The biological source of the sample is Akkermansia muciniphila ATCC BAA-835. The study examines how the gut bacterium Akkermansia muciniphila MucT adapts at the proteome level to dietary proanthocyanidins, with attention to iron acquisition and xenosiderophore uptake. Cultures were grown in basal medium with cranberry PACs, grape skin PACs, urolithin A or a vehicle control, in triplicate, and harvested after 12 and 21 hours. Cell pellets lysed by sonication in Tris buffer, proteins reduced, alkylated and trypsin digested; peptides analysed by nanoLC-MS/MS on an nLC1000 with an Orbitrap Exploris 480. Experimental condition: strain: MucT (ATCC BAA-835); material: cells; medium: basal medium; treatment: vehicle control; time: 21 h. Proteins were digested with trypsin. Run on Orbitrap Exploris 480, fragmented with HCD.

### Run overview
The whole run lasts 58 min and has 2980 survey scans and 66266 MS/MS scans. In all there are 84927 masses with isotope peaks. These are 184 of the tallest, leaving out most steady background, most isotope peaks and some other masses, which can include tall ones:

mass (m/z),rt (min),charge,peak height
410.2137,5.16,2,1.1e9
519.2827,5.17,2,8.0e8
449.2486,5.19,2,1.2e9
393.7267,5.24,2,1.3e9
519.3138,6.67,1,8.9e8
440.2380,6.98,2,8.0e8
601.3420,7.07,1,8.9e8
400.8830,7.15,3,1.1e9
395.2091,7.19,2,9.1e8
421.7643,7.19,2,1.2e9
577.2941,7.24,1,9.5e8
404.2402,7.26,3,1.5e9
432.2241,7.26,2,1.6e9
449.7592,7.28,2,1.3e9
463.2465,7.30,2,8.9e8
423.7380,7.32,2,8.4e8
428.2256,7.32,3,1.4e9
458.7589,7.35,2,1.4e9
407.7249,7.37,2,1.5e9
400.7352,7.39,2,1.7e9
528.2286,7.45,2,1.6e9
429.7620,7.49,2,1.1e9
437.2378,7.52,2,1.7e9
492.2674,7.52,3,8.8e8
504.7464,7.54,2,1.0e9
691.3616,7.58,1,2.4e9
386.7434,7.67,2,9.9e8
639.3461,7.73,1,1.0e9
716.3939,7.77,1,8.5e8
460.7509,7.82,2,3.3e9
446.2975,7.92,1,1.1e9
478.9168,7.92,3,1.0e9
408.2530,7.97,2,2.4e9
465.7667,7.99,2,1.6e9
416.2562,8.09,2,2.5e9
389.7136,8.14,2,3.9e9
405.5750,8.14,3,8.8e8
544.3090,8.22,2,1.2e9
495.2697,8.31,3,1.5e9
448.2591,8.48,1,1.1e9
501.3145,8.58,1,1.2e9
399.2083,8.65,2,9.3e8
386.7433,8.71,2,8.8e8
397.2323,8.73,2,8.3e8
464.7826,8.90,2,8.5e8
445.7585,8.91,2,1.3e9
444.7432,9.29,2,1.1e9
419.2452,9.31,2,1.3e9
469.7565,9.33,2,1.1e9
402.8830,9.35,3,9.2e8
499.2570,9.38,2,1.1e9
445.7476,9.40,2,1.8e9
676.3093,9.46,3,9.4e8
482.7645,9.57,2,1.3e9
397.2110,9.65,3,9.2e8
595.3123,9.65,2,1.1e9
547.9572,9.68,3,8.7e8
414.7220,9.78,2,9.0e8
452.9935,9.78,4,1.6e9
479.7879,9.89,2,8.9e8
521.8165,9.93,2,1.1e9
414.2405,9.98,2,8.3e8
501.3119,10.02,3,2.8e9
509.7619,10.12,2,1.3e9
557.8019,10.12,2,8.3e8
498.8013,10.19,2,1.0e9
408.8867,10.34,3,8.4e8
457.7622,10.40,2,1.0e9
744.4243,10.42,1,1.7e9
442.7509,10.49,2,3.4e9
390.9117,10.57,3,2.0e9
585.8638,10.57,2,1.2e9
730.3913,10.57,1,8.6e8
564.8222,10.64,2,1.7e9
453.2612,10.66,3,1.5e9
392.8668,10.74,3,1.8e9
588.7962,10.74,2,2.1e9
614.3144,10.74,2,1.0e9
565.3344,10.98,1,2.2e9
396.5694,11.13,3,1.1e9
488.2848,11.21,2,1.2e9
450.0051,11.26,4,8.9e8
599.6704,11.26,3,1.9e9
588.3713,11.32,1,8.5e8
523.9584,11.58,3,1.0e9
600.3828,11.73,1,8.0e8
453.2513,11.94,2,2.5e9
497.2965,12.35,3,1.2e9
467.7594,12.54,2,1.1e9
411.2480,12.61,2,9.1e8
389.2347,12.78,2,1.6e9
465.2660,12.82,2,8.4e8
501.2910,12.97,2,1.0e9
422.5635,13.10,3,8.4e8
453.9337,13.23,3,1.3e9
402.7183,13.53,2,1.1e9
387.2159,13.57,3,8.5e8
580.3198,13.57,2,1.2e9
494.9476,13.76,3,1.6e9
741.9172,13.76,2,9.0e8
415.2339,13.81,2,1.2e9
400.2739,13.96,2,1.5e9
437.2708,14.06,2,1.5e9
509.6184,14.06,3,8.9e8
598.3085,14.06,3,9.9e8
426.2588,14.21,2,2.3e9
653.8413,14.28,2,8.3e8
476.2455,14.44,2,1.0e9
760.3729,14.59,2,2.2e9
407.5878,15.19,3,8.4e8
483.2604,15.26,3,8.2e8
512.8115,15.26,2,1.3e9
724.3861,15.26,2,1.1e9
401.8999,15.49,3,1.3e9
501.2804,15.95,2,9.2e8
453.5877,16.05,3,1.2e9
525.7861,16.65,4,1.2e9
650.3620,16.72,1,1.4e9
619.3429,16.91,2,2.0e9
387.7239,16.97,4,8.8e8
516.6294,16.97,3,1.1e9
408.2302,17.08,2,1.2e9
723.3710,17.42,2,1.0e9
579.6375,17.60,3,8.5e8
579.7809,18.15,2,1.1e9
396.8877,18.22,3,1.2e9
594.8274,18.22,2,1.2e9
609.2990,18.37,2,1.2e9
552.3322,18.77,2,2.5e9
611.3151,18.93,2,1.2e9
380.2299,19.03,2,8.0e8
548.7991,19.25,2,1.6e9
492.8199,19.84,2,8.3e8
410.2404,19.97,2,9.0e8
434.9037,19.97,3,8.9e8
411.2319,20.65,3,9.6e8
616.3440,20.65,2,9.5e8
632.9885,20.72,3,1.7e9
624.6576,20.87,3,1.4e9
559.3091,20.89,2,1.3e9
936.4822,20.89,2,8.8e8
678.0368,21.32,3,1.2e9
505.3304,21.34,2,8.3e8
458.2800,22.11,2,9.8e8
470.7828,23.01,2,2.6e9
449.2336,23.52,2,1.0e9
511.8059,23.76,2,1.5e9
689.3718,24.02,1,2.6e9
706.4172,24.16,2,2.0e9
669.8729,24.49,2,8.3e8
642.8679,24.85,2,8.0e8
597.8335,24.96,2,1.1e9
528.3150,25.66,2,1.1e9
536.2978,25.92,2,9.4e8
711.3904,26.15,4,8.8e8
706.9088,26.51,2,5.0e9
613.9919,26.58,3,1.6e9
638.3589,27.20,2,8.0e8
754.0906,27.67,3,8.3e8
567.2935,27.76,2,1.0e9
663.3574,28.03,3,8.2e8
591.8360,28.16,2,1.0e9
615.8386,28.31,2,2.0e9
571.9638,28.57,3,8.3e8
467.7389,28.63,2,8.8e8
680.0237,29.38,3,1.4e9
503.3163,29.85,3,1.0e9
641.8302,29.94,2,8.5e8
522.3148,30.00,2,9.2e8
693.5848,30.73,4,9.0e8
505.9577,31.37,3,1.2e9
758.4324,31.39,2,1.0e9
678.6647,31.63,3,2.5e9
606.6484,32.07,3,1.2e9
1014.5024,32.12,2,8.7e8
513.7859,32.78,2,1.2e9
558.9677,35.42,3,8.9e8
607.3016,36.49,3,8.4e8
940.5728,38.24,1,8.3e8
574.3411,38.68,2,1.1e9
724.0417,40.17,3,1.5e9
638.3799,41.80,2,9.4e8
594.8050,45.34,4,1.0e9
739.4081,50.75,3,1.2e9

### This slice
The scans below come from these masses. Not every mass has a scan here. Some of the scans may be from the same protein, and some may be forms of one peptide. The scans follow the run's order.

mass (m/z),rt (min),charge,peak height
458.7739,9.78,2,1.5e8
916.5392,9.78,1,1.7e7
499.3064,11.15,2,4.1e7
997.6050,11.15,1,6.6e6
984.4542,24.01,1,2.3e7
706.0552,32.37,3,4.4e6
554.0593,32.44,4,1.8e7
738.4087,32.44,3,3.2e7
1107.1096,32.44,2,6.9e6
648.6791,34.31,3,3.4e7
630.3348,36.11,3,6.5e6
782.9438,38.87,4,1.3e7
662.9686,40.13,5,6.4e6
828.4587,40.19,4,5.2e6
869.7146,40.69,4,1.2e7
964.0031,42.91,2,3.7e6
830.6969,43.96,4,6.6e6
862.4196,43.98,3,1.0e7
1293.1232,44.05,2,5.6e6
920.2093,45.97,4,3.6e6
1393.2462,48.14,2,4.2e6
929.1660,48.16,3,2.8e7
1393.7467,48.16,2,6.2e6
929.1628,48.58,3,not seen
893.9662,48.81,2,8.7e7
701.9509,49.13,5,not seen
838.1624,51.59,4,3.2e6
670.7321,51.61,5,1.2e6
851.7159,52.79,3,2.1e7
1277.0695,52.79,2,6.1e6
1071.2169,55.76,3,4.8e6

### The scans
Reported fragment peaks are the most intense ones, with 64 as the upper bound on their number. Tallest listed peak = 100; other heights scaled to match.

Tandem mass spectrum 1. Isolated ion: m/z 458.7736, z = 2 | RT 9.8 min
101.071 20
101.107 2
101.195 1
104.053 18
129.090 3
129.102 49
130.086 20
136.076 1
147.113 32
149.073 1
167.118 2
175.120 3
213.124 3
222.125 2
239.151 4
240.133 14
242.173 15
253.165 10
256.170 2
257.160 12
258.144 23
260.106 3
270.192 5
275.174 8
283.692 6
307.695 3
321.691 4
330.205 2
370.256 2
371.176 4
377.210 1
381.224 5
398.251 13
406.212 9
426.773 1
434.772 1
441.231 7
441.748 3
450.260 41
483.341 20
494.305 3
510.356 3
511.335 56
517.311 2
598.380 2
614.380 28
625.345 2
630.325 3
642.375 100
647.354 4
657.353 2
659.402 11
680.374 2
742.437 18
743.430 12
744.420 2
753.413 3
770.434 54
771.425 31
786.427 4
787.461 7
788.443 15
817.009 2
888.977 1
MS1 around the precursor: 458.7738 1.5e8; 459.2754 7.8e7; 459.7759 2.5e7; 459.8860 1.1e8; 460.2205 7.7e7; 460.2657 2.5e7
Identified fragments: 147.113 -> y1, 275.174 -> y2, 406.212 -> y3, 647.354 -> y5, 270.192 -> b2, 398.251 -> b3, 511.335 -> b4, 256.170 -> b4++, 642.375 -> b5, 321.691 -> b5++, 770.434 -> b6, 129.102 -> y1-H2O, 130.086 -> y1-NH3, 257.160 -> y2-H2O, 258.144 -> y2-NH3, 630.325 -> y5-NH3, 786.427 -> y6-NH3, 253.165 -> b2-NH3, 381.224 -> b3-NH3, 494.305 -> b4-NH3, 625.345 -> b5-NH3, 753.413 -> b6-NH3, 377.210 -> b6-NH3++, 370.256 -> a3, 483.341 -> a4, 614.380 -> a5, 742.437 -> a6, 450.260 -> prec-NH3++, 260.106 -> MQ internal, 101.071 -> immonium Q, 101.107 -> immonium K, 104.053 -> immonium M
Best candidate: LRQIMQK
Estimated confidence: 0.99

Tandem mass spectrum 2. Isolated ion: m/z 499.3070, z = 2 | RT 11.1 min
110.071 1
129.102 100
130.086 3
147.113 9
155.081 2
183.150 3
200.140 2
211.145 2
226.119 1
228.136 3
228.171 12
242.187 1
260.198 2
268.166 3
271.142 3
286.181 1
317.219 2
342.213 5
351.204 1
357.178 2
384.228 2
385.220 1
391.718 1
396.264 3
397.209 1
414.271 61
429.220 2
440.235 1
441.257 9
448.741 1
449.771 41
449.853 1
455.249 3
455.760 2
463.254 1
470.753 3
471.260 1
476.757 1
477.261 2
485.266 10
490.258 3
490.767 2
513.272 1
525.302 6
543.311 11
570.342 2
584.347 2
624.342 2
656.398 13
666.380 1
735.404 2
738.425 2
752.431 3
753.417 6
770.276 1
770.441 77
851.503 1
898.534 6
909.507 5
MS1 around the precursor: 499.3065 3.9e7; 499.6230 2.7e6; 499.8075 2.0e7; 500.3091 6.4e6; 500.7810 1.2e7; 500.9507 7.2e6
Identified fragments: 147.113 -> y1, 260.198 -> y2, 317.219 -> y3, 414.271 -> y4, 543.311 -> y5, 656.398 -> y6, 770.441 -> y7, 898.534 -> y8, 449.771 -> y8++, 228.171 -> b2, 342.213 -> b3, 584.347 -> b5, 738.425 -> b7, 851.503 -> b8, 129.102 -> y1-H2O, 130.086 -> y1-NH3, 242.187 -> y2-H2O, 525.302 -> y5-H2O, 752.431 -> y7-H2O, 753.417 -> y7-NH3, 441.257 -> y8-NH3++, 211.145 -> b2-NH3, 155.081 -> PG internal, 200.140 -> NI-CO internal, 228.136 -> NI internal, 268.166 -> PGL internal, 357.178 -> NIE internal, 397.209 -> IEPG internal
Best candidate: VKNIEPGLK
Estimated confidence: 0.99

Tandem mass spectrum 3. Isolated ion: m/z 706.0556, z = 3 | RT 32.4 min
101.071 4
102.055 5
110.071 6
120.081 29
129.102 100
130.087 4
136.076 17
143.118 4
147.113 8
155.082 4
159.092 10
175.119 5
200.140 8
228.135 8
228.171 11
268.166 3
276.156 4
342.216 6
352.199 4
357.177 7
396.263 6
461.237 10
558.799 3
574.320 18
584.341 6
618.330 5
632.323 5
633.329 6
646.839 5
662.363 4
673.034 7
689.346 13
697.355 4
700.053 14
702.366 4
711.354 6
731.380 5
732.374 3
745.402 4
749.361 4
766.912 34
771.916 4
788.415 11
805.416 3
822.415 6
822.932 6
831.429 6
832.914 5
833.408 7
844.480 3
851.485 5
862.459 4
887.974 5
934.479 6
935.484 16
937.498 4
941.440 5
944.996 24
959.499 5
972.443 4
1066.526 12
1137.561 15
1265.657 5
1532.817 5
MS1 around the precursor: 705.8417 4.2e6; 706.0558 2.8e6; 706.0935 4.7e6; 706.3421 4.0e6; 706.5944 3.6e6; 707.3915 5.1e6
Relative to scan 2, this peptide measures about 1118.55 Da heavier. Shared peaks include scan 2's b2, b3, b5 and y1. Shifted by that mass: that scan's y4 to 1532.817 (y14 here).
Identified fragments: 147.113 -> y1, 276.156 -> y2, 461.237 -> y4, 574.320 -> y5, 689.346 -> y6, 788.415 -> y7, 935.484 -> y8, 1066.526 -> y9, 1137.561 -> y10, 1265.657 -> y11, 633.329 -> y11++, 1532.817 -> y14, 766.912 -> y14++, 831.429 -> y15++, 887.974 -> y16++, 944.996 -> y17++, 673.034 -> y18+++, 228.171 -> b2, 342.216 -> b3, 584.341 -> b5, 771.916 -> b14++, 129.102 -> y1-H2O, 130.087 -> y1-NH3, 700.053 -> prec-H2O+++, 155.082 -> PG internal, 200.140 -> KA internal, 228.135 -> NI internal, 268.166 -> PGL internal, 357.177 -> NIE internal, 396.263 -> PGLK internal, 101.071 -> immonium Q, 102.055 -> immonium E, 120.081 -> immonium F
Best candidate: VKNIEPGLKAMFVDIGQEK
Estimated confidence: 0.99

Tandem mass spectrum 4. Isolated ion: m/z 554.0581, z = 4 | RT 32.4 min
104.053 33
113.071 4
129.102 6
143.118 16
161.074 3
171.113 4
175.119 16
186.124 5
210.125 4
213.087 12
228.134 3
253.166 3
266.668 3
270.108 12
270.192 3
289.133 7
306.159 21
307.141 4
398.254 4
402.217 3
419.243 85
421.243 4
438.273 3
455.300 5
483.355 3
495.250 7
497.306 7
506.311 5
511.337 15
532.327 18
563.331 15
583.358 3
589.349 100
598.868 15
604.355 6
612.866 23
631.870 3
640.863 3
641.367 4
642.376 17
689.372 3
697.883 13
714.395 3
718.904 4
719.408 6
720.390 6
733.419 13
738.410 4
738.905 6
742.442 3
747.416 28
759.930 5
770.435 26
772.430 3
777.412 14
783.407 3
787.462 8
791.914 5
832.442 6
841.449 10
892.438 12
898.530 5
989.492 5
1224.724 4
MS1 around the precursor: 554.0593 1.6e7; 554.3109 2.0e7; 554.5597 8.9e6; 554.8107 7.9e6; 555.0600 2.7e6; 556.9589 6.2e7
Relative to scan 1, the neutral mass is about 1296.67 Da heavier. Shared peaks include that scan's b2, b3, b4, b5 and b6.
Identified fragments: 175.119 -> y1, 306.159 -> y2, 419.243 -> y3, 210.125 -> y3++, 532.327 -> y4, 266.668 -> y4++, 589.349 -> y5, 720.390 -> y6, 777.412 -> y7, 892.438 -> y8, 989.492 -> y9, 495.250 -> y9++, 270.192 -> b2, 398.254 -> b3, 511.337 -> b4, 642.376 -> b5, 770.435 -> b6, 898.530 -> b7, 506.311 -> b8++, 563.331 -> b9++, 1224.724 -> b10, 612.866 -> b10++, 718.904 -> b12++, 747.416 -> b13++, 841.449 -> b15++, 289.133 -> y2-NH3, 402.217 -> y3-NH3, 253.166 -> b2-NH3, 497.306 -> b8-H2O++, 604.355 -> b10-NH3++, 738.410 -> b13-H2O++, 738.905 -> b13-NH3++, 832.442 -> b15-H2O++, 742.442 -> a6, 143.118 -> GI-CO internal, 171.113 -> GI internal, 213.087 -> PD internal, 228.134 -> LN internal, 270.108 -> PDG internal, 455.300 -> KLNV internal, 104.053 -> immonium M, 719.408 -> b12++ isotope
Best candidate: LRQIMQKLNVPDGMGIIMR
Estimated confidence: 0.99

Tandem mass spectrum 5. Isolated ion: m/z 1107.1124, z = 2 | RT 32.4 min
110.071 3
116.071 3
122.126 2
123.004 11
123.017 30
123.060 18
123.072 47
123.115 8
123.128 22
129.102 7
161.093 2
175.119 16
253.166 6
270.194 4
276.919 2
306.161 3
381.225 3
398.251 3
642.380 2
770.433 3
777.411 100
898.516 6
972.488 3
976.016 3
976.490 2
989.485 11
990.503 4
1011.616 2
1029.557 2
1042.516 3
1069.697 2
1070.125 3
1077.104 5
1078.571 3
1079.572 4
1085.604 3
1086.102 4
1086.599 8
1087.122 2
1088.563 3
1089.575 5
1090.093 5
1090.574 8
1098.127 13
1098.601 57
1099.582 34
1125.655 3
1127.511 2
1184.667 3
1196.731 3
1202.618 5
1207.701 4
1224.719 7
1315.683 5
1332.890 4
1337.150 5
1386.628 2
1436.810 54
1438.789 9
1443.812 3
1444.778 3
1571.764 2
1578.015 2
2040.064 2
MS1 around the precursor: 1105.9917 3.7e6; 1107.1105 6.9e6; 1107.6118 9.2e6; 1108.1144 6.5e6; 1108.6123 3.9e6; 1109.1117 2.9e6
Same neutral mass as scan 4, in a different charge state and at about the same time. Recurring here: that scan's b5, b6, b7, b10, y1, y2, y7 and y9.
Identified fragments: 175.119 -> y1, 306.161 -> y2, 777.411 -> y7, 989.485 -> y9, 1088.563 -> y10, 1202.618 -> y11, 1315.683 -> y12, 270.194 -> b2, 398.251 -> b3, 642.380 -> b5, 770.433 -> b6, 898.516 -> b7, 1011.616 -> b8, 1125.655 -> b9, 1224.719 -> b10, 1436.810 -> b12, 253.166 -> b2-NH3, 381.225 -> b3-NH3, 1207.701 -> b10-NH3, 1196.731 -> a10, 1098.601 -> prec-NH3++
Best candidate: LRQIMQKLNVPDGMGIIMR
Estimated confidence: 0.99

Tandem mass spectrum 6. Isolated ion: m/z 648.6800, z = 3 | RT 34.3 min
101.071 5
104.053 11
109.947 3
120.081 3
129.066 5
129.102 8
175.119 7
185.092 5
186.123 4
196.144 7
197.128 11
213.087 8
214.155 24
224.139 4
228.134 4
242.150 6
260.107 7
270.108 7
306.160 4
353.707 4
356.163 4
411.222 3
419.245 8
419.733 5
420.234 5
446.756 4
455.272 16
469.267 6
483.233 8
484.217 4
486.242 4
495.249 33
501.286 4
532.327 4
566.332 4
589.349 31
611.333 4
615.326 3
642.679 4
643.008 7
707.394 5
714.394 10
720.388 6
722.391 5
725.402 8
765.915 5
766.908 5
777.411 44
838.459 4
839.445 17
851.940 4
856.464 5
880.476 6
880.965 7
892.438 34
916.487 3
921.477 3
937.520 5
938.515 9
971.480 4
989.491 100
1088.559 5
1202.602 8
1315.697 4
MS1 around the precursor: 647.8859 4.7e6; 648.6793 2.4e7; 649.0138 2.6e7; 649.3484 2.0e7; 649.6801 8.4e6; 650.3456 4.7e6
Relative to scan 4, this peptide measures about 269.19 Da lighter. The peaks in common include that scan's y3, y4, y5, y6, y7, y8, y9 and y9++. Shifted by that mass: that scan's b4 to 242.150 (b2 here).
Identified fragments: 175.119 -> y1, 306.160 -> y2, 419.245 -> y3, 532.327 -> y4, 589.349 -> y5, 720.388 -> y6, 777.411 -> y7, 892.438 -> y8, 989.491 -> y9, 495.249 -> y9++, 1088.559 -> y10, 1202.602 -> y11, 1315.697 -> y12, 722.391 -> y13++, 851.940 -> y15++, 242.150 -> b2, 856.464 -> b7, 971.480 -> y9-H2O, 486.242 -> y9-H2O++, 224.139 -> b2-H2O, 356.163 -> b3-NH3, 483.233 -> b4-H2O, 484.217 -> b4-NH3, 611.333 -> b5-H2O, 725.402 -> b6-NH3, 838.459 -> b7-H2O, 839.445 -> b7-NH3, 419.733 -> b7-H2O++, 937.520 -> b8-H2O, 938.515 -> b8-NH3, 469.267 -> b8-H2O++, 101.071 -> a1, 214.155 -> a2, 642.679 -> prec-H2O+++, 643.008 -> prec-NH3+++, 185.092 -> PD-CO internal, 197.128 -> VP internal, 213.087 -> PD internal, 228.134 -> LN internal, 260.107 -> MQ internal, 270.108 -> PDG internal, 501.286 -> IMQK internal, 104.053 -> immonium M, 420.234 -> b7-H2O++ isotope
Best candidate: QIMQKLNVPDGMGIIMR
Estimated confidence: 0.99

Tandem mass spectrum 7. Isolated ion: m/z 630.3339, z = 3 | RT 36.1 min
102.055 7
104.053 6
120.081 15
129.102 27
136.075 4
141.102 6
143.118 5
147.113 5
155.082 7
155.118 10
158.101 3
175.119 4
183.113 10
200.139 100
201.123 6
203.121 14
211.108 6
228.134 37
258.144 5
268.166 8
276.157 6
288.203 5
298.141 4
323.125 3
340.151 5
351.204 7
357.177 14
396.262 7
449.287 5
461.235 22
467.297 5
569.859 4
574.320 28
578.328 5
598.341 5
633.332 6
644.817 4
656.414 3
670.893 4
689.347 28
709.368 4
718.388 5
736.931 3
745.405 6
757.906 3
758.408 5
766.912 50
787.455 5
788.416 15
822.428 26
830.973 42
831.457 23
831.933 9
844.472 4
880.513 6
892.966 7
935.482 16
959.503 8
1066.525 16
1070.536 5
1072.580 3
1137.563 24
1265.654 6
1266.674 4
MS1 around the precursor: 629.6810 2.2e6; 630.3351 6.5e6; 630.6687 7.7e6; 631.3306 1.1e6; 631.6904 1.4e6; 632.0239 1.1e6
Compared with scan 3, the neutral mass is about 227.17 Da lighter. Recurring here: that scan's y6, y7, y8, y9, y10, y11, y11++ and y14++. Moved by the same mass: scan 3's b5 to 357.177 (b3 here).
Identified fragments: 147.113 -> y1, 276.157 -> y2, 461.235 -> y4, 574.320 -> y5, 689.347 -> y6, 788.416 -> y7, 935.482 -> y8, 1066.525 -> y9, 1137.563 -> y10, 1265.654 -> y11, 633.332 -> y11++, 718.388 -> y13++, 766.912 -> y14++, 228.134 -> b2, 357.177 -> b3, 129.102 -> y1-H2O, 258.144 -> y2-H2O, 757.906 -> y14-H2O++, 822.428 -> y15-H2O++, 211.108 -> b2-NH3, 340.151 -> b3-NH3, 200.139 -> a2, 155.082 -> PG internal, 268.166 -> PGL internal, 396.262 -> PGLK internal, 467.297 -> PGLKA internal, 598.341 -> PGLKAM internal, 102.055 -> immonium E, 104.053 -> immonium M, 120.081 -> immonium F, 758.408 -> y14-H2O++ isotope
Best candidate: NIEPGLKAMFVDIGQEK
Estimated confidence: 0.99

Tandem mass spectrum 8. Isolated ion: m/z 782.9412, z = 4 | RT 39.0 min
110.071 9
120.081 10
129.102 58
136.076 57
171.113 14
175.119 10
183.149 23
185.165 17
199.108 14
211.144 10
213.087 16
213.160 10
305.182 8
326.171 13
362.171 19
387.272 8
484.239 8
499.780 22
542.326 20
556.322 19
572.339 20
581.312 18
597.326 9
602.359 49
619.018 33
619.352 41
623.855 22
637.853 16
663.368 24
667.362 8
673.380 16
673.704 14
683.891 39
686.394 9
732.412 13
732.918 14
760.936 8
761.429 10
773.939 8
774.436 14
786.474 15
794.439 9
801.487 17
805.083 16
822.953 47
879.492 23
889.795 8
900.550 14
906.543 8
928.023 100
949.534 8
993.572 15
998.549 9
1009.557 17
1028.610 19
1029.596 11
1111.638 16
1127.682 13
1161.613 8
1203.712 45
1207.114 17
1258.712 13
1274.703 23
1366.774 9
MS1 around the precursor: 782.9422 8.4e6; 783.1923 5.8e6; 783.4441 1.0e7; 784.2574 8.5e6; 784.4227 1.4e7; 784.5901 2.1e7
Identified fragments: 305.182 -> y3, 572.339 -> y6, 801.487 -> y8, 900.550 -> y9, 1028.610 -> y10, 1127.682 -> y11, 1258.712 -> y12, 686.394 -> y13++, 794.439 -> y15++, 822.953 -> y16++, 879.492 -> y17++, 928.023 -> y18++, 619.018 -> y18+++, 1009.557 -> y19++, 673.380 -> b6, 786.474 -> b7, 998.549 -> b9, 499.780 -> b9++, 1111.638 -> b10, 556.322 -> b10++, 1274.703 -> b11, 637.853 -> b11++, 129.102 -> y1-H2O, 171.113 -> IG internal, 183.149 -> IP-CO internal, 211.144 -> IP internal, 213.087 -> PD internal, 326.171 -> DIP internal, 484.239 -> PIGSE internal, 597.326 -> PIGSEI internal, 136.076 -> immonium Y, 619.352 -> y18+++ isotope
Best candidate: KITSKDIPDIYPIGSEIMVQVTKGPIGTK
Estimated confidence: 0.99

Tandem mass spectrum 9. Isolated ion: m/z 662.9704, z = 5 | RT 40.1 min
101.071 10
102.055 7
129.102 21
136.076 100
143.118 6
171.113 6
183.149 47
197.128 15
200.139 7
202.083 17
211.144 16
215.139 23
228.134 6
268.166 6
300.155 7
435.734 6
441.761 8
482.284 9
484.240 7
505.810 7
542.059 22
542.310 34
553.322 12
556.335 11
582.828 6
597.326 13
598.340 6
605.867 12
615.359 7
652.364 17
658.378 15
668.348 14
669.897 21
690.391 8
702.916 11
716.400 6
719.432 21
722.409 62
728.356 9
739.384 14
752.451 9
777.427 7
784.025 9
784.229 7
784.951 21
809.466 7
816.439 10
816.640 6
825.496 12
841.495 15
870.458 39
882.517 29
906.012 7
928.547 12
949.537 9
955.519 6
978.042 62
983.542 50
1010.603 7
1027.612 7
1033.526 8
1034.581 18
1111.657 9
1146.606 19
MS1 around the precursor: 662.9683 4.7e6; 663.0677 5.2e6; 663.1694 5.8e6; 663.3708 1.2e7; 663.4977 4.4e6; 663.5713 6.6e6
Identified fragments: 615.359 -> y6, 825.496 -> y8, 882.517 -> y9, 441.761 -> y9++, 1010.603 -> y10, 505.810 -> y10++, 1111.657 -> y11, 556.335 -> y11++, 605.867 -> y12++, 669.897 -> y13++, 719.432 -> y14++, 784.951 -> y15++, 841.495 -> y16++, 906.012 -> y17++, 949.537 -> y18++, 978.042 -> y19++, 652.364 -> y19+++, 1034.581 -> y20++, 722.409 -> y21+++, 215.139 -> b2, 658.378 -> b6, 870.458 -> b8, 435.734 -> b8++, 983.542 -> b9, 1146.606 -> b10, 197.128 -> b2-H2O, 143.118 -> IG-CO internal, 171.113 -> IG internal, 183.149 -> IP-CO internal, 200.139 -> VQ-CO internal, 211.144 -> IP internal, 228.134 -> VQ internal, 268.166 -> PIG internal, 484.240 -> PIGSE internal, 597.326 -> PIGSEI internal, 101.071 -> immonium Q, 102.055 -> immonium E, 136.076 -> immonium Y
Best candidate: ITSKDIPDIYPIGSEIMVQVTKGPIGTKGPR
Estimated confidence: 0.99

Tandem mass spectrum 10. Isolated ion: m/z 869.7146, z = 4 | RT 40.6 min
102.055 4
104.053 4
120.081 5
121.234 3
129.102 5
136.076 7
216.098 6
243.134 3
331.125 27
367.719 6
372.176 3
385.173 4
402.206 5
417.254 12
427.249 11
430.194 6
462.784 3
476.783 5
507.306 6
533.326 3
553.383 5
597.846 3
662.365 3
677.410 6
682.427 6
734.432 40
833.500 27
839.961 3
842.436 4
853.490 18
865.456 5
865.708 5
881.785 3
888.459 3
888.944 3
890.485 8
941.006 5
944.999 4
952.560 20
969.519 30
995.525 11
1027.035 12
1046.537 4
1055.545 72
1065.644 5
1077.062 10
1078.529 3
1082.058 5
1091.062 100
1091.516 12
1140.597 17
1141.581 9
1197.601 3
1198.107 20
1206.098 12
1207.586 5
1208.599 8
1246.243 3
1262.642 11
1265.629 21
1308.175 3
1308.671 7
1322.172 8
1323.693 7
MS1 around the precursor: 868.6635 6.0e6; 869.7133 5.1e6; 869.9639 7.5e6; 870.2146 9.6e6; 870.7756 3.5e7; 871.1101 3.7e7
Identified fragments: 507.306 -> y4, 677.410 -> y6, 734.432 -> y7, 367.719 -> y7++, 833.500 -> y8, 417.254 -> y8++, 888.459 -> y16++, 944.999 -> y17++, 995.525 -> y18++, 1077.062 -> y19++, 1141.581 -> y20++, 1206.098 -> y21++, 1262.642 -> y22++, 553.383 -> b5, 682.427 -> b6, 853.490 -> b8, 427.249 -> b8++, 952.560 -> b9, 476.783 -> b9++, 1065.644 -> b10, 533.326 -> b10++, 597.846 -> b11++, 662.365 -> b12++, 1208.599 -> b21++, 1265.629 -> b22++, 1322.172 -> b23++, 881.785 -> b23+++, 120.081 -> b2-NH3++, 865.456 -> prec-NH3++++, 243.134 -> LE internal, 372.176 -> LEE internal, 102.055 -> immonium E, 136.076 -> immonium Y, 865.708 -> prec-NH3++++ isotope
Best candidate: RVALLENGVLEEYTIEREGEDNIVGGIFKGR
Estimated confidence: 0.99

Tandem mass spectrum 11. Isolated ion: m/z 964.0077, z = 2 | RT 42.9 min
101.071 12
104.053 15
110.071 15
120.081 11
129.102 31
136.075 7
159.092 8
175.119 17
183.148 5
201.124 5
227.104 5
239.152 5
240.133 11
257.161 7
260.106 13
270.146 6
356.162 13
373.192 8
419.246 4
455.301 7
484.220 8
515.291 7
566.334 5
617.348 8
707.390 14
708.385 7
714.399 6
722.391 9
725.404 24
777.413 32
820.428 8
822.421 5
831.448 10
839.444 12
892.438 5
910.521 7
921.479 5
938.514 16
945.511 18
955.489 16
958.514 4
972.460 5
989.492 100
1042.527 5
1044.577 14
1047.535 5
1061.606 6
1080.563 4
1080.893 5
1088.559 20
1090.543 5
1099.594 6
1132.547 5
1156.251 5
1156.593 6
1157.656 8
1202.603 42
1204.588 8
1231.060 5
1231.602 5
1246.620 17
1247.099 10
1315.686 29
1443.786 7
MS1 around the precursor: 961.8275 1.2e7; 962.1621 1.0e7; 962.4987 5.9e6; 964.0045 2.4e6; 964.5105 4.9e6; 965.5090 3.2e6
Relative to scan 6, the neutral mass is about 17.02 Da lighter. The peaks in common include that scan's y3, y7, y8, y9, y10, y11, y12 and y13++. Shifted by that mass: that scan's b7 to 839.444.
Identified fragments: 175.119 -> y1, 419.246 -> y3, 777.413 -> y7, 892.438 -> y8, 989.492 -> y9, 1088.559 -> y10, 1202.603 -> y11, 1315.686 -> y12, 1443.786 -> y13, 722.391 -> y13++, 356.162 -> b3, 484.220 -> b4, 725.404 -> b6, 839.444 -> b7, 938.514 -> b8, 972.460 -> y9-NH3, 707.390 -> b6-H2O, 822.421 -> b7-NH3, 921.479 -> b8-NH3, 910.521 -> a8, 955.489 -> prec-NH3++, 257.161 -> QK internal, 260.106 -> MQ internal, 373.192 -> IMQ internal, 455.301 -> KLNV internal, 101.071 -> immonium Q, 104.053 -> immonium M
Best candidate: (pyro)-QIMQKLNVPDGMGIIMR
Estimated confidence: 0.99

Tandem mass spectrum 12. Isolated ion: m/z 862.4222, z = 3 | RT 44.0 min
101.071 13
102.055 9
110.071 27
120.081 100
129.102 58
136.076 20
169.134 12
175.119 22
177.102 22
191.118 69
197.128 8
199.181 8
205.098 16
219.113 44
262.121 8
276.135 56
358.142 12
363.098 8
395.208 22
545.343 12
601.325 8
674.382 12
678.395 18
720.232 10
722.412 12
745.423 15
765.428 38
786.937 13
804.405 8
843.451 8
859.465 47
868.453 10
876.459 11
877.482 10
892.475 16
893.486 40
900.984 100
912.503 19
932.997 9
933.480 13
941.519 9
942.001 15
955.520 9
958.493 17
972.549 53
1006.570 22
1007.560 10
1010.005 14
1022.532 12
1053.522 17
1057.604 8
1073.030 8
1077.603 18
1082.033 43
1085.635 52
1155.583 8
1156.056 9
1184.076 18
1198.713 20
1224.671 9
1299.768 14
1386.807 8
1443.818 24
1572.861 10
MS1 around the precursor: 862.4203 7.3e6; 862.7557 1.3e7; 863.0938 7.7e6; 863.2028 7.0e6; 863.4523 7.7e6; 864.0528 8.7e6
Identified fragments: 175.119 -> y1, 545.343 -> y4, 674.382 -> y5, 745.423 -> y6, 859.465 -> y7, 972.549 -> y8, 1085.635 -> y9, 1198.713 -> y10, 1299.768 -> y11, 1386.807 -> y12, 1443.818 -> y13, 722.412 -> y13++, 1572.861 -> y14, 786.937 -> y14++, 900.984 -> y16++, 958.493 -> y17++, 1010.005 -> y18++, 1053.522 -> y19++, 1082.033 -> y20++, 1184.076 -> y22++, 219.113 -> b2, 276.135 -> b3, 955.520 -> y8-NH3, 843.451 -> y15-H2O++, 892.475 -> y16-NH3++, 1073.030 -> y20-H2O++, 191.118 -> a2, 177.102 -> FG-CO internal, 205.098 -> FG internal, 262.121 -> GFG internal, 358.142 -> PME internal, 363.098 -> GSCD internal, 102.055 -> immonium E, 120.081 -> immonium F
Best candidate: AFGFGSCDPMEGSTIIINAEKLER
Estimated confidence: 0.99
Further peaks fit a co-eluting peptide: KDNAAAGAFYRELAEKFPSSAFALQSGGYLLR [z=4] - 678.395 -> y6, 765.428 -> y7, 893.486 -> y8, 1006.570 -> y9, 1077.603 -> y10, 1224.671 -> y11

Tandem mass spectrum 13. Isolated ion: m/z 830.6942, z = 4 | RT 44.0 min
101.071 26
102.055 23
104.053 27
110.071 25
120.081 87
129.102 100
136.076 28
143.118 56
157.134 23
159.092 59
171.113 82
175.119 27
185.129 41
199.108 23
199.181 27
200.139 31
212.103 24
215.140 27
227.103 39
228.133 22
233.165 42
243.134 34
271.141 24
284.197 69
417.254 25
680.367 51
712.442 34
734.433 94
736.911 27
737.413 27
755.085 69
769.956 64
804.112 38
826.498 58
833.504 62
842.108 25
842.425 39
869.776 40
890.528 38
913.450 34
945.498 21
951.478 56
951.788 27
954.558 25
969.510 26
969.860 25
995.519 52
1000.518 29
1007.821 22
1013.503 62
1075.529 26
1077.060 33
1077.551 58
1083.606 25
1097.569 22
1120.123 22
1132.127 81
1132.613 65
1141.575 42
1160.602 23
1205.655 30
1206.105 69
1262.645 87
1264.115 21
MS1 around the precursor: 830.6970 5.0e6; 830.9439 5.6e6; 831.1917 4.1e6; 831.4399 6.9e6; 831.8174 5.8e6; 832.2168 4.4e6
Compared with scan 10, this peptide measures about 156.08 Da lighter. The peaks in common include that scan's y7, y8, y8++, y18++, y19++, y20++, y21++ and y22++.
Identified fragments: 175.119 -> y1, 734.433 -> y7, 833.504 -> y8, 417.254 -> y8++, 995.519 -> y18++, 1077.060 -> y19++, 1141.575 -> y20++, 1206.105 -> y21++, 1262.645 -> y22++, 842.108 -> y22+++, 171.113 -> b2, 284.197 -> b3, 680.367 -> b7-NH3, 143.118 -> a2, 228.133 -> GGI internal, 271.141 -> NGV internal, 102.055 -> immonium E, 120.081 -> immonium F, 136.076 -> immonium Y
Best candidate: VALLENGVLEEYTIEREGEDNIVGGIFKGR
Estimated confidence: 0.90

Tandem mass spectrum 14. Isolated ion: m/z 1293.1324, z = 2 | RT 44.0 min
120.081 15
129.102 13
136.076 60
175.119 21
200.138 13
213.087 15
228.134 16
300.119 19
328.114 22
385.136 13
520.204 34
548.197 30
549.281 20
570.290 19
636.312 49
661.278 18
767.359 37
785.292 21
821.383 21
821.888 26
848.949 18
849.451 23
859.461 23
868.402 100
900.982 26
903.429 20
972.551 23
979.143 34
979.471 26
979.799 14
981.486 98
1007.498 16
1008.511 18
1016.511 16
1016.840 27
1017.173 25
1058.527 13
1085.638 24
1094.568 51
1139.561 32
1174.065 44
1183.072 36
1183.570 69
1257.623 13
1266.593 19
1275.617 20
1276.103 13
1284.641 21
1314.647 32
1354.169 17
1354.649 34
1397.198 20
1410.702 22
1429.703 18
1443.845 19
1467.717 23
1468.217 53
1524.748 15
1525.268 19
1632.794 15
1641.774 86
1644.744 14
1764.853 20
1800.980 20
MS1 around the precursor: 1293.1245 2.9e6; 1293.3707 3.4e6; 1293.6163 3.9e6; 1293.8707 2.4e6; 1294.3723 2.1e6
Same neutral mass as scan 12, at another charge and at about the same time. The peaks in common include scan 12's y1, y7, y8, y9, y13 and y16++.
Identified fragments: 175.119 -> y1, 859.461 -> y7, 972.551 -> y8, 1085.638 -> y9, 1443.845 -> y13, 1800.980 -> y16, 900.982 -> y16++, 1257.623 -> y23++, 785.292 -> b8, 120.081 -> immonium F
Best candidate: AFGFGSCDPMEGSTIIINAEKLER
Estimated confidence: 0.90

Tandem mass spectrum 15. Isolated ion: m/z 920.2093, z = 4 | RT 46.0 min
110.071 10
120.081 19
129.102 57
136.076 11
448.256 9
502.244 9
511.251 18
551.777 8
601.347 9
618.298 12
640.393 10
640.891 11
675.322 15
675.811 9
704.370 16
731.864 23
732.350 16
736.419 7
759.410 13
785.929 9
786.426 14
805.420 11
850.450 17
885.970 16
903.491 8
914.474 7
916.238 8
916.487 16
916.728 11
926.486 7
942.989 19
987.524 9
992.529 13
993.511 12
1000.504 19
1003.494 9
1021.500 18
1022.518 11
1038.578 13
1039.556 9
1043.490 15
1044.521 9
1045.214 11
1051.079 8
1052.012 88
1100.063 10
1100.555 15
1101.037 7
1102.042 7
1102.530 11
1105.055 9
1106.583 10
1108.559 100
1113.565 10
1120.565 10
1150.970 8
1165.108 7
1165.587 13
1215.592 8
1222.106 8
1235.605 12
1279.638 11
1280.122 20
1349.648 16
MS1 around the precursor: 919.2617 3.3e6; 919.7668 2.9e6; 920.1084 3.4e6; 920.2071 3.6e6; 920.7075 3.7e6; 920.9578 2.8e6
Identified fragments: 785.929 -> y14++, 850.450 -> y15++, 885.970 -> y16++, 942.989 -> y17++, 1000.504 -> y18++, 1052.012 -> y19++, 1108.559 -> y20++, 1165.108 -> y21++, 1222.106 -> y22++, 1279.638 -> y23++, 704.370 -> b6, 805.420 -> b7, 1021.500 -> b9, 511.251 -> b9++, 1120.565 -> b10, 1235.605 -> b11, 618.298 -> b11++, 1349.648 -> b12, 675.322 -> b12++, 731.864 -> b13++, 1043.490 -> y19-NH3++, 1003.494 -> b9-H2O, 502.244 -> b9-H2O++, 551.777 -> b10-H2O++, 110.071 -> immonium H, 120.081 -> immonium F, 786.426 -> y14++ isotope
Best candidate: TARDFLTDTVDNIICDNAETTEHMRAIAGKISR
Estimated confidence: 0.90

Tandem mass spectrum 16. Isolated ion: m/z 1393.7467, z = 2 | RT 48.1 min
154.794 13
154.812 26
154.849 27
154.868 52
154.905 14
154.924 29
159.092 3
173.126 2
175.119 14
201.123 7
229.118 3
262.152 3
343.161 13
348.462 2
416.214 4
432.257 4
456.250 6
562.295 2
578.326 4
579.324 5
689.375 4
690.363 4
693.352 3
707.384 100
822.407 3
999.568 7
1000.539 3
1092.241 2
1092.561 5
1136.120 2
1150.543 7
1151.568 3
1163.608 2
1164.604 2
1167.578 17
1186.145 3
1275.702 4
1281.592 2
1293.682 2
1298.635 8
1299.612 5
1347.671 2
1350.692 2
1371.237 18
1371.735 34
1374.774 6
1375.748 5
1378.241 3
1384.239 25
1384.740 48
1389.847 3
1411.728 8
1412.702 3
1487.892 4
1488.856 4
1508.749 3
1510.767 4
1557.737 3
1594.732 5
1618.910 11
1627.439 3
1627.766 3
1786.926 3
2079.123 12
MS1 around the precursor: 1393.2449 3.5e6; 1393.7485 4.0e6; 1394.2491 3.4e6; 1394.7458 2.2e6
Identified fragments: 175.119 -> y1, 262.152 -> y2, 432.257 -> y4, 579.324 -> y5, 707.384 -> y6, 822.407 -> y7, 1167.578 -> y10, 1298.635 -> y11, 1411.728 -> y12, 1510.767 -> y13, 1786.926 -> y15, 1000.539 -> y17++, 1136.120 -> y20++, 201.123 -> b2, 416.214 -> b4, 999.568 -> b10, 1275.702 -> b12, 1374.774 -> b13, 1618.910 -> b15, 2079.123 -> b19, 562.295 -> y5-NH3, 689.375 -> y6-H2O, 690.363 -> y6-NH3, 1150.543 -> y10-NH3, 1281.592 -> y11-NH3, 173.126 -> a2, 1384.239 -> prec-H2O++, 1384.740 -> prec-NH3++
Best candidate: VTTNVSLAGRYLVLMPFTDQFGISR with an M+1 precursor
Estimated confidence: 0.99

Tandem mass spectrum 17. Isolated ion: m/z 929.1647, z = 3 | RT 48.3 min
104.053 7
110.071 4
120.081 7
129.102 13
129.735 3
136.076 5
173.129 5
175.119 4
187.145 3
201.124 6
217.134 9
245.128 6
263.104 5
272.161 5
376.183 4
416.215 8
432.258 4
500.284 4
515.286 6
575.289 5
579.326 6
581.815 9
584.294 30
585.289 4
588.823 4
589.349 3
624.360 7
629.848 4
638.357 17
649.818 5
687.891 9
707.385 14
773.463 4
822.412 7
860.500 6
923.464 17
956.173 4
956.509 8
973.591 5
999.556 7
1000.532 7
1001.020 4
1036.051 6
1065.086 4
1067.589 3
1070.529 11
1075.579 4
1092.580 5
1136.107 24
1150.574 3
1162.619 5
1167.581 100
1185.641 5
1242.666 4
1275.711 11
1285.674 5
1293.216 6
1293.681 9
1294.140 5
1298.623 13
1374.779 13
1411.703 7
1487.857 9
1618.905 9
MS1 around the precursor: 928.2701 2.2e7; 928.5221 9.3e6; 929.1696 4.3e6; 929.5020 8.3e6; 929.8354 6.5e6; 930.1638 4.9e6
Identified fragments: 175.119 -> y1, 432.258 -> y4, 579.326 -> y5, 707.385 -> y6, 822.412 -> y7, 923.464 -> y8, 1070.529 -> y9, 1167.581 -> y10, 584.294 -> y10++, 1298.623 -> y11, 649.818 -> y11++, 1411.703 -> y12, 1000.532 -> y17++, 1036.051 -> y18++, 1092.580 -> y19++, 1136.107 -> y20++, 1185.641 -> y21++, 1242.666 -> y22++, 201.124 -> b2, 416.215 -> b4, 515.286 -> b5, 999.556 -> b10, 500.284 -> b10++, 1162.619 -> b11, 581.815 -> b11++, 1275.711 -> b12, 638.357 -> b12++, 1374.779 -> b13, 687.891 -> b13++, 1487.857 -> b14, 1618.905 -> b15, 245.128 -> y2-NH3, 575.289 -> y10-H2O++, 585.289 -> b6-NH3, 629.848 -> b12-NH3++, 173.129 -> a2, 272.161 -> SLA internal, 104.053 -> immonium M, 120.081 -> immonium F, 136.076 -> immonium Y
Best candidate: VTTNVSLAGRYLVLMPFTDQFGISR
Estimated confidence: 0.99

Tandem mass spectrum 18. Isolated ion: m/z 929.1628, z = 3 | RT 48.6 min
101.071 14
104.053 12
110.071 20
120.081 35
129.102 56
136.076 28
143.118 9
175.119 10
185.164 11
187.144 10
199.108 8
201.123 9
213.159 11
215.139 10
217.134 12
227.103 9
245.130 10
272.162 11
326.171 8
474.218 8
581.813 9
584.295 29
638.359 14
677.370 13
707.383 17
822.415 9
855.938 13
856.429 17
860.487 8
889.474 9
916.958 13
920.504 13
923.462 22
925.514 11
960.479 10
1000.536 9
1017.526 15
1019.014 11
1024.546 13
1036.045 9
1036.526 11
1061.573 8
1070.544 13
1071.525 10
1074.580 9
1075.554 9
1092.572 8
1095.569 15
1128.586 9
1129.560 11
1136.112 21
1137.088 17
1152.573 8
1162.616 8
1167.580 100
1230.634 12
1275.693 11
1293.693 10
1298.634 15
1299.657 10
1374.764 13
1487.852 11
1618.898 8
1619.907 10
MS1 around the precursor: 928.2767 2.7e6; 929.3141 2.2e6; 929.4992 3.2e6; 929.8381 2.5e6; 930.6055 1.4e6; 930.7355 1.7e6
Same precursor as scan 17 and at about the same time. The peaks in common include scan 17's y9, y10, y10++, y11, y17++, y18++, y19++ and y20++.
Identified fragments: 175.119 -> y1, 707.383 -> y6, 822.415 -> y7, 923.462 -> y8, 1070.544 -> y9, 1167.580 -> y10, 584.295 -> y10++, 1298.634 -> y11, 1000.536 -> y17++, 1036.045 -> y18++, 1092.572 -> y19++, 1136.112 -> y20++, 201.123 -> b2, 1162.616 -> b11, 581.813 -> b11++, 1275.693 -> b12, 638.359 -> b12++, 1374.764 -> b13, 1487.852 -> b14, 1618.898 -> b15, 1095.569 -> b20-NH3++, 185.164 -> LV-CO internal, 213.159 -> LV internal, 245.130 -> LM internal, 272.162 -> SLA internal, 101.071 -> immonium Q, 104.053 -> immonium M, 120.081 -> immonium F, 136.076 -> immonium Y, 1619.907 -> b15 isotope
Best candidate: VTTNVSLAGRYLVLMPFTDQFGISR
Estimated confidence: 0.99

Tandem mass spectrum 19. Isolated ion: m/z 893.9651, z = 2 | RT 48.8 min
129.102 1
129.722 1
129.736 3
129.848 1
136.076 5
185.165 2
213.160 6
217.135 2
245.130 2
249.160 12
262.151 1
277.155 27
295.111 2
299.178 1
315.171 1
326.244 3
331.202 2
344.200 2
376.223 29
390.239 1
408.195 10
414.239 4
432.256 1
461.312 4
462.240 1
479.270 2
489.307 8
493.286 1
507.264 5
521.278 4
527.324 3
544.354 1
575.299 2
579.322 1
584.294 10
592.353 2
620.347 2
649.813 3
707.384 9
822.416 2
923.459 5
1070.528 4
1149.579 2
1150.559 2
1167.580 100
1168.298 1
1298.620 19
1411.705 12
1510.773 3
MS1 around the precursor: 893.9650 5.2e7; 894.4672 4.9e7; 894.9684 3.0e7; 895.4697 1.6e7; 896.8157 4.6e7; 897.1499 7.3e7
Compared with scan 18, this peptide measures about 998.55 Da lighter. Recurring here: that scan's y6, y7, y8, y9, y10, y10++ and y11. Moved by the same mass: that scan's b13 to 376.223 (b3 here), b14 to 489.307 (b4 here), b15 to 620.347 (b5 here).
Identified fragments: 262.151 -> y2, 432.256 -> y4, 579.322 -> y5, 707.384 -> y6, 822.416 -> y7, 923.459 -> y8, 1070.528 -> y9, 1167.580 -> y10, 584.294 -> y10++, 1298.620 -> y11, 649.813 -> y11++, 1411.705 -> y12, 1510.773 -> y13, 277.155 -> b2, 376.223 -> b3, 489.307 -> b4, 620.347 -> b5, 1149.579 -> y10-H2O, 1150.559 -> y10-NH3, 249.160 -> a2, 461.312 -> a4, 592.353 -> a5, 185.165 -> LV-CO internal, 213.160 -> LV internal, 217.135 -> LM-CO internal, 245.130 -> LM internal, 326.244 -> LVL internal, 344.200 -> VLM internal, 136.076 -> immonium Y
Best candidate: YLVLMPFTDQFGISR
Estimated confidence: 0.99

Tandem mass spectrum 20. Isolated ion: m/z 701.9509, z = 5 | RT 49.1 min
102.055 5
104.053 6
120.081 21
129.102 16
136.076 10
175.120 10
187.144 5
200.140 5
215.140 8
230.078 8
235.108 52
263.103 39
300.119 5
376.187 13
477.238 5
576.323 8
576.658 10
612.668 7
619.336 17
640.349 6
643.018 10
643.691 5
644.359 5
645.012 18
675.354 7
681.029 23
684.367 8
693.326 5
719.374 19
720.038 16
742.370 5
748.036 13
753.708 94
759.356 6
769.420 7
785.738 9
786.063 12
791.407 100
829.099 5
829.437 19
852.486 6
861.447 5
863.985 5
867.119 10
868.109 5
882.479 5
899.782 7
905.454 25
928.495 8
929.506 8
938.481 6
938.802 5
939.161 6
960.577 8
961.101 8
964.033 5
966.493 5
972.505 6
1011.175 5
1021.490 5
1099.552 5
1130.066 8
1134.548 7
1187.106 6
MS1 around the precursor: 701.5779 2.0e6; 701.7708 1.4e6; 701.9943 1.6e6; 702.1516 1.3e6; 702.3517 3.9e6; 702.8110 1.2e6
Identified fragments: 175.120 -> y1, 863.985 -> y15++, 576.323 -> y15+++, 928.495 -> y16++, 619.336 -> y16+++, 964.033 -> y17++, 643.018 -> y17+++, 681.029 -> y18+++, 719.374 -> y19+++, 1130.066 -> y20++, 753.708 -> y20+++, 791.407 -> y21+++, 829.099 -> y22+++, 867.119 -> y23+++, 905.454 -> y24+++, 938.481 -> y25+++, 263.103 -> b2, 376.187 -> b3, 477.238 -> b4, 1134.548 -> b10, 235.108 -> a2, 187.144 -> LT-CO internal, 215.140 -> LT internal, 230.078 -> DN internal, 102.055 -> immonium E, 104.053 -> immonium M, 120.081 -> immonium F, 576.658 -> y15+++ isotope
Best candidate: DFLTDTVDNIICDNAETTEHMRAIAGKISRR
Estimated confidence: 0.99

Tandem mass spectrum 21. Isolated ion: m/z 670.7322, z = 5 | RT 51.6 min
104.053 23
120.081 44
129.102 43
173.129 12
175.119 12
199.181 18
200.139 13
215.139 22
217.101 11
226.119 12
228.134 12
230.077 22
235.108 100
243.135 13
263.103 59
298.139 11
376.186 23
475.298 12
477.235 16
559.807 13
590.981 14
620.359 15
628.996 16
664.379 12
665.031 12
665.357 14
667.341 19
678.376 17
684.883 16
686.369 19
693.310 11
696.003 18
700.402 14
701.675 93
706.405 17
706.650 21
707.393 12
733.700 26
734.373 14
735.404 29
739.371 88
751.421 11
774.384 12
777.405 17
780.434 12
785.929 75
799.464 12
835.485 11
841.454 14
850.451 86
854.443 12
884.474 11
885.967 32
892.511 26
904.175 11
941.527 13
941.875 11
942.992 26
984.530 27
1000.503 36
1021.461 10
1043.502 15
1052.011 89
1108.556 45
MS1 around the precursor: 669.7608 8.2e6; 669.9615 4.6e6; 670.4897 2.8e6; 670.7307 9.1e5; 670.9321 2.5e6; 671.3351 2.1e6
Compared with scan 20, the neutral mass is about 156.09 Da lighter. The peaks in common include scan 20's b2, b3, b4 and y1. Shifted by that mass, divided by the ion's charge: that scan's y15++ to 785.929 (y14++ here), y16++ to 850.451 (y15++ here), y17++ to 885.967 (y16++ here), y17+++ to 590.981 (y16+++ here), y18+++ to 628.996 (y17+++ here).
Identified fragments: 175.119 -> y1, 620.359 -> y11++, 684.883 -> y12++, 735.404 -> y13++, 785.929 -> y14++, 850.451 -> y15++, 885.967 -> y16++, 590.981 -> y16+++, 942.992 -> y17++, 628.996 -> y17+++, 1000.503 -> y18++, 667.341 -> y18+++, 1052.011 -> y19++, 701.675 -> y19+++, 1108.556 -> y20++, 739.371 -> y20+++, 263.103 -> b2, 376.186 -> b3, 477.235 -> b4, 693.310 -> b6, 841.454 -> y15-H2O++, 1043.502 -> y19-NH3++, 235.108 -> a2, 200.139 -> NI-CO internal, 215.139 -> LT internal, 217.101 -> IC internal, 228.134 -> NI internal, 230.077 -> DN internal, 104.053 -> immonium M, 120.081 -> immonium F
Best candidate: DFLTDTVDNIICDNAETTEHMRAIAGKISR
Estimated confidence: 0.99

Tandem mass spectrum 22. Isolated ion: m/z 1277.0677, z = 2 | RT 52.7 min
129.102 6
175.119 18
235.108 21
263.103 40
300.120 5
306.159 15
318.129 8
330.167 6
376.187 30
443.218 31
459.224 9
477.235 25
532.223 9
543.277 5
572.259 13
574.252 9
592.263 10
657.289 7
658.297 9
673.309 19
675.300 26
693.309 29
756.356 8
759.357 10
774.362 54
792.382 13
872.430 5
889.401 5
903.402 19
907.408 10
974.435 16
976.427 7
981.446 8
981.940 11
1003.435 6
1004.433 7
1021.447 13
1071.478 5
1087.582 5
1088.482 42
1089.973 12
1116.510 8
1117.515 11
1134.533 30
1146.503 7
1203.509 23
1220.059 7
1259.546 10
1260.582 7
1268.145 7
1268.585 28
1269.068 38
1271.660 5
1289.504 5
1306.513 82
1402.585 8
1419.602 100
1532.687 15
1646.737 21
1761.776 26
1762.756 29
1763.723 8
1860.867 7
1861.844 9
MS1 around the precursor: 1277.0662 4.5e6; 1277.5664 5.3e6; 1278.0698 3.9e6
Relative to scan 21, this peptide measures about 796.50 Da lighter. Recurring here: scan 21's b2, b3, b4, b6 and y1.
Identified fragments: 175.119 -> y1, 306.159 -> y2, 443.218 -> y3, 572.259 -> y4, 673.309 -> y5, 774.362 -> y6, 903.402 -> y7, 974.435 -> y8, 1088.482 -> y9, 1203.509 -> y10, 1306.513 -> y11, 1419.602 -> y12, 1532.687 -> y13, 1646.737 -> y14, 981.446 -> y17++, 263.103 -> b2, 376.187 -> b3, 477.235 -> b4, 592.263 -> b5, 693.309 -> b6, 792.382 -> b7, 907.408 -> b8, 1021.447 -> b9, 1134.533 -> b10, 1289.504 -> y11-NH3, 1402.585 -> y12-NH3, 459.224 -> b4-H2O, 574.252 -> b5-H2O, 675.300 -> b6-H2O, 889.401 -> b8-H2O, 1003.435 -> b9-H2O, 1004.433 -> b9-NH3, 1116.510 -> b10-H2O, 1117.515 -> b10-NH3, 1762.756 -> b16-NH3, 235.108 -> a2, 300.120 -> TDT-H2O internal, 318.129 -> TDT internal, 330.167 -> LTD internal, 981.940 -> y17++ isotope
Best candidate: DFLTDTVDNIICDNAETTEHMR
Estimated confidence: 0.99

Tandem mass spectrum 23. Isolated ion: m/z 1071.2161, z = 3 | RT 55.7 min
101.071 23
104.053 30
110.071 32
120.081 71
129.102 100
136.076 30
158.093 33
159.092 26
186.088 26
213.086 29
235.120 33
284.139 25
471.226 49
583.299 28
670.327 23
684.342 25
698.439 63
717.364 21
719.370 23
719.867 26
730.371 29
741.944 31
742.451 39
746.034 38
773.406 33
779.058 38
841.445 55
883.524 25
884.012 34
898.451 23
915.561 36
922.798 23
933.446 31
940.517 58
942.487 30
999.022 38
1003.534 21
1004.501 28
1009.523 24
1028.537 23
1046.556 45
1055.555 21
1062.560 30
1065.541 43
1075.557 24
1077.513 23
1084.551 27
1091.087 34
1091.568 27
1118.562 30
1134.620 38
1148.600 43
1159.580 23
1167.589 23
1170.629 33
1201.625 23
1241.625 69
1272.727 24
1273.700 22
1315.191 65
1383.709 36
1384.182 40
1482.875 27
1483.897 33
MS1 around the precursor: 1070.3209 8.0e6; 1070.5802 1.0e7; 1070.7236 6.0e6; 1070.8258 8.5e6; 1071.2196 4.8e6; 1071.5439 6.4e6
Identified fragments: 999.022 -> y18++, 1055.555 -> y19++, 1091.087 -> y20++, 1148.600 -> y21++, 1241.625 -> y22++, 1315.191 -> y23++, 1009.523 -> y26+++, 186.088 -> b2, 583.299 -> b5, 730.371 -> b6, 1383.709 -> b12, 129.102 -> y1-H2O, 1046.556 -> y19-H2O++, 898.451 -> b7-H2O, 158.093 -> a2, 1065.541 -> prec-NH3+++, 110.071 -> immonium H, 120.081 -> immonium F, 159.092 -> immonium W
Best candidate: NAFLHFWDALPAALDSSLEEIEREGRPK
Estimated confidence: 0.90

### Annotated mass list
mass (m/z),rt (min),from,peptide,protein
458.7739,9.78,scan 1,LRQIMQK,Ribonuclease G (A0A2N8I1Y1)
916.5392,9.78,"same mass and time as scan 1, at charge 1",LRQIMQK,Ribonuclease G (A0A2N8I1Y1)
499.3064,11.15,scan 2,VKNIEPGLK,Ribonuclease G (A0A2N8I1Y1)
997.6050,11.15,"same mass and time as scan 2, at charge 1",VKNIEPGLK,Ribonuclease G (A0A2N8I1Y1)
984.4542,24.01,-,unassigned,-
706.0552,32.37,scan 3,VKNIEPGLKAMFVDIGQEK,Ribonuclease G (A0A2N8I1Y1)
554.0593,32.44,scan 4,LRQIMQKLNVPDGMGIIMR,Ribonuclease G (A0A2N8I1Y1)
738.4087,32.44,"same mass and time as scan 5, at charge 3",LRQIMQKLNVPDGMGIIMR,Ribonuclease G (A0A2N8I1Y1)
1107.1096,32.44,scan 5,LRQIMQKLNVPDGMGIIMR,Ribonuclease G (A0A2N8I1Y1)
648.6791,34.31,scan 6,QIMQKLNVPDGMGIIMR,Ribonuclease G (A0A2N8I1Y1)
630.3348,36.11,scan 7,NIEPGLKAMFVDIGQEK,Ribonuclease G (A0A2N8I1Y1)
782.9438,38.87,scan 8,KITSKDIPDIYPIGSEIMVQVTKGPIGTK,Ribonuclease G (A0A2N8I1Y1)
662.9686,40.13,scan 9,ITSKDIPDIYPIGSEIMVQVTKGPIGTKGPR,Ribonuclease G (A0A2N8I1Y1)
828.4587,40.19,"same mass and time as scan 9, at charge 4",ITSKDIPDIYPIGSEIMVQVTKGPIGTKGPR,Ribonuclease G (A0A2N8I1Y1)
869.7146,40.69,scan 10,RVALLENGVLEEYTIEREGEDNIVGGIFKGR,Ribonuclease G (A0A2N8I1Y1)
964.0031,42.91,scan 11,(pyro)-QIMQKLNVPDGMGIIMR,Ribonuclease G (A0A2N8I1Y1)
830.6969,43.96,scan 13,VALLENGVLEEYTIEREGEDNIVGGIFKGR,Ribonuclease G (A0A2N8I1Y1)
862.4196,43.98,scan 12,AFGFGSCDPMEGSTIIINAEKLER,Ribonuclease G (A0A2N8I1Y1)
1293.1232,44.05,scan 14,AFGFGSCDPMEGSTIIINAEKLER,Ribonuclease G (A0A2N8I1Y1)
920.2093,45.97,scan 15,TARDFLTDTVDNIICDNAETTEHMRAIAGKISR,Ribonuclease G (A0A2N8I1Y1)
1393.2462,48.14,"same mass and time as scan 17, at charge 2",VTTNVSLAGRYLVLMPFTDQFGISR,Ribonuclease G (A0A2N8I1Y1)
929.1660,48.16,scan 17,VTTNVSLAGRYLVLMPFTDQFGISR,Ribonuclease G (A0A2N8I1Y1)
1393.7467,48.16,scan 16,VTTNVSLAGRYLVLMPFTDQFGISR with an M+1 precursor,Ribonuclease G (A0A2N8I1Y1)
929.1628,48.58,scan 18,VTTNVSLAGRYLVLMPFTDQFGISR,Ribonuclease G (A0A2N8I1Y1)
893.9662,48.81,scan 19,YLVLMPFTDQFGISR,Ribonuclease G (A0A2N8I1Y1)
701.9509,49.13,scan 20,DFLTDTVDNIICDNAETTEHMRAIAGKISRR,Ribonuclease G (A0A2N8I1Y1)
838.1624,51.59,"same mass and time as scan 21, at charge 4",DFLTDTVDNIICDNAETTEHMRAIAGKISR,Ribonuclease G (A0A2N8I1Y1)
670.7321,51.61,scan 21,DFLTDTVDNIICDNAETTEHMRAIAGKISR,Ribonuclease G (A0A2N8I1Y1)
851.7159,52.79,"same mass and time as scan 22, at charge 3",DFLTDTVDNIICDNAETTEHMR,Ribonuclease G (A0A2N8I1Y1)
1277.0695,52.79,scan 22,DFLTDTVDNIICDNAETTEHMR,Ribonuclease G (A0A2N8I1Y1)
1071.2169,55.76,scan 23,NAFLHFWDALPAALDSSLEEIEREGRPK,Ribonuclease G (A0A2N8I1Y1)

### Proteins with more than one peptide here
- Scans 1, 2, 3, 4, 5, 6, 7, 8, 9, 10, 11, 12, 13, 14, 15, 16, 17, 18, 19, 20, 21, 22 and 23: 18 peptides of Ribonuclease G (CXT95_07450, A0A2N8I1Y1). These scans cover residues 8-109, 114-170, 181-199 and 247-280 of its 531 residues.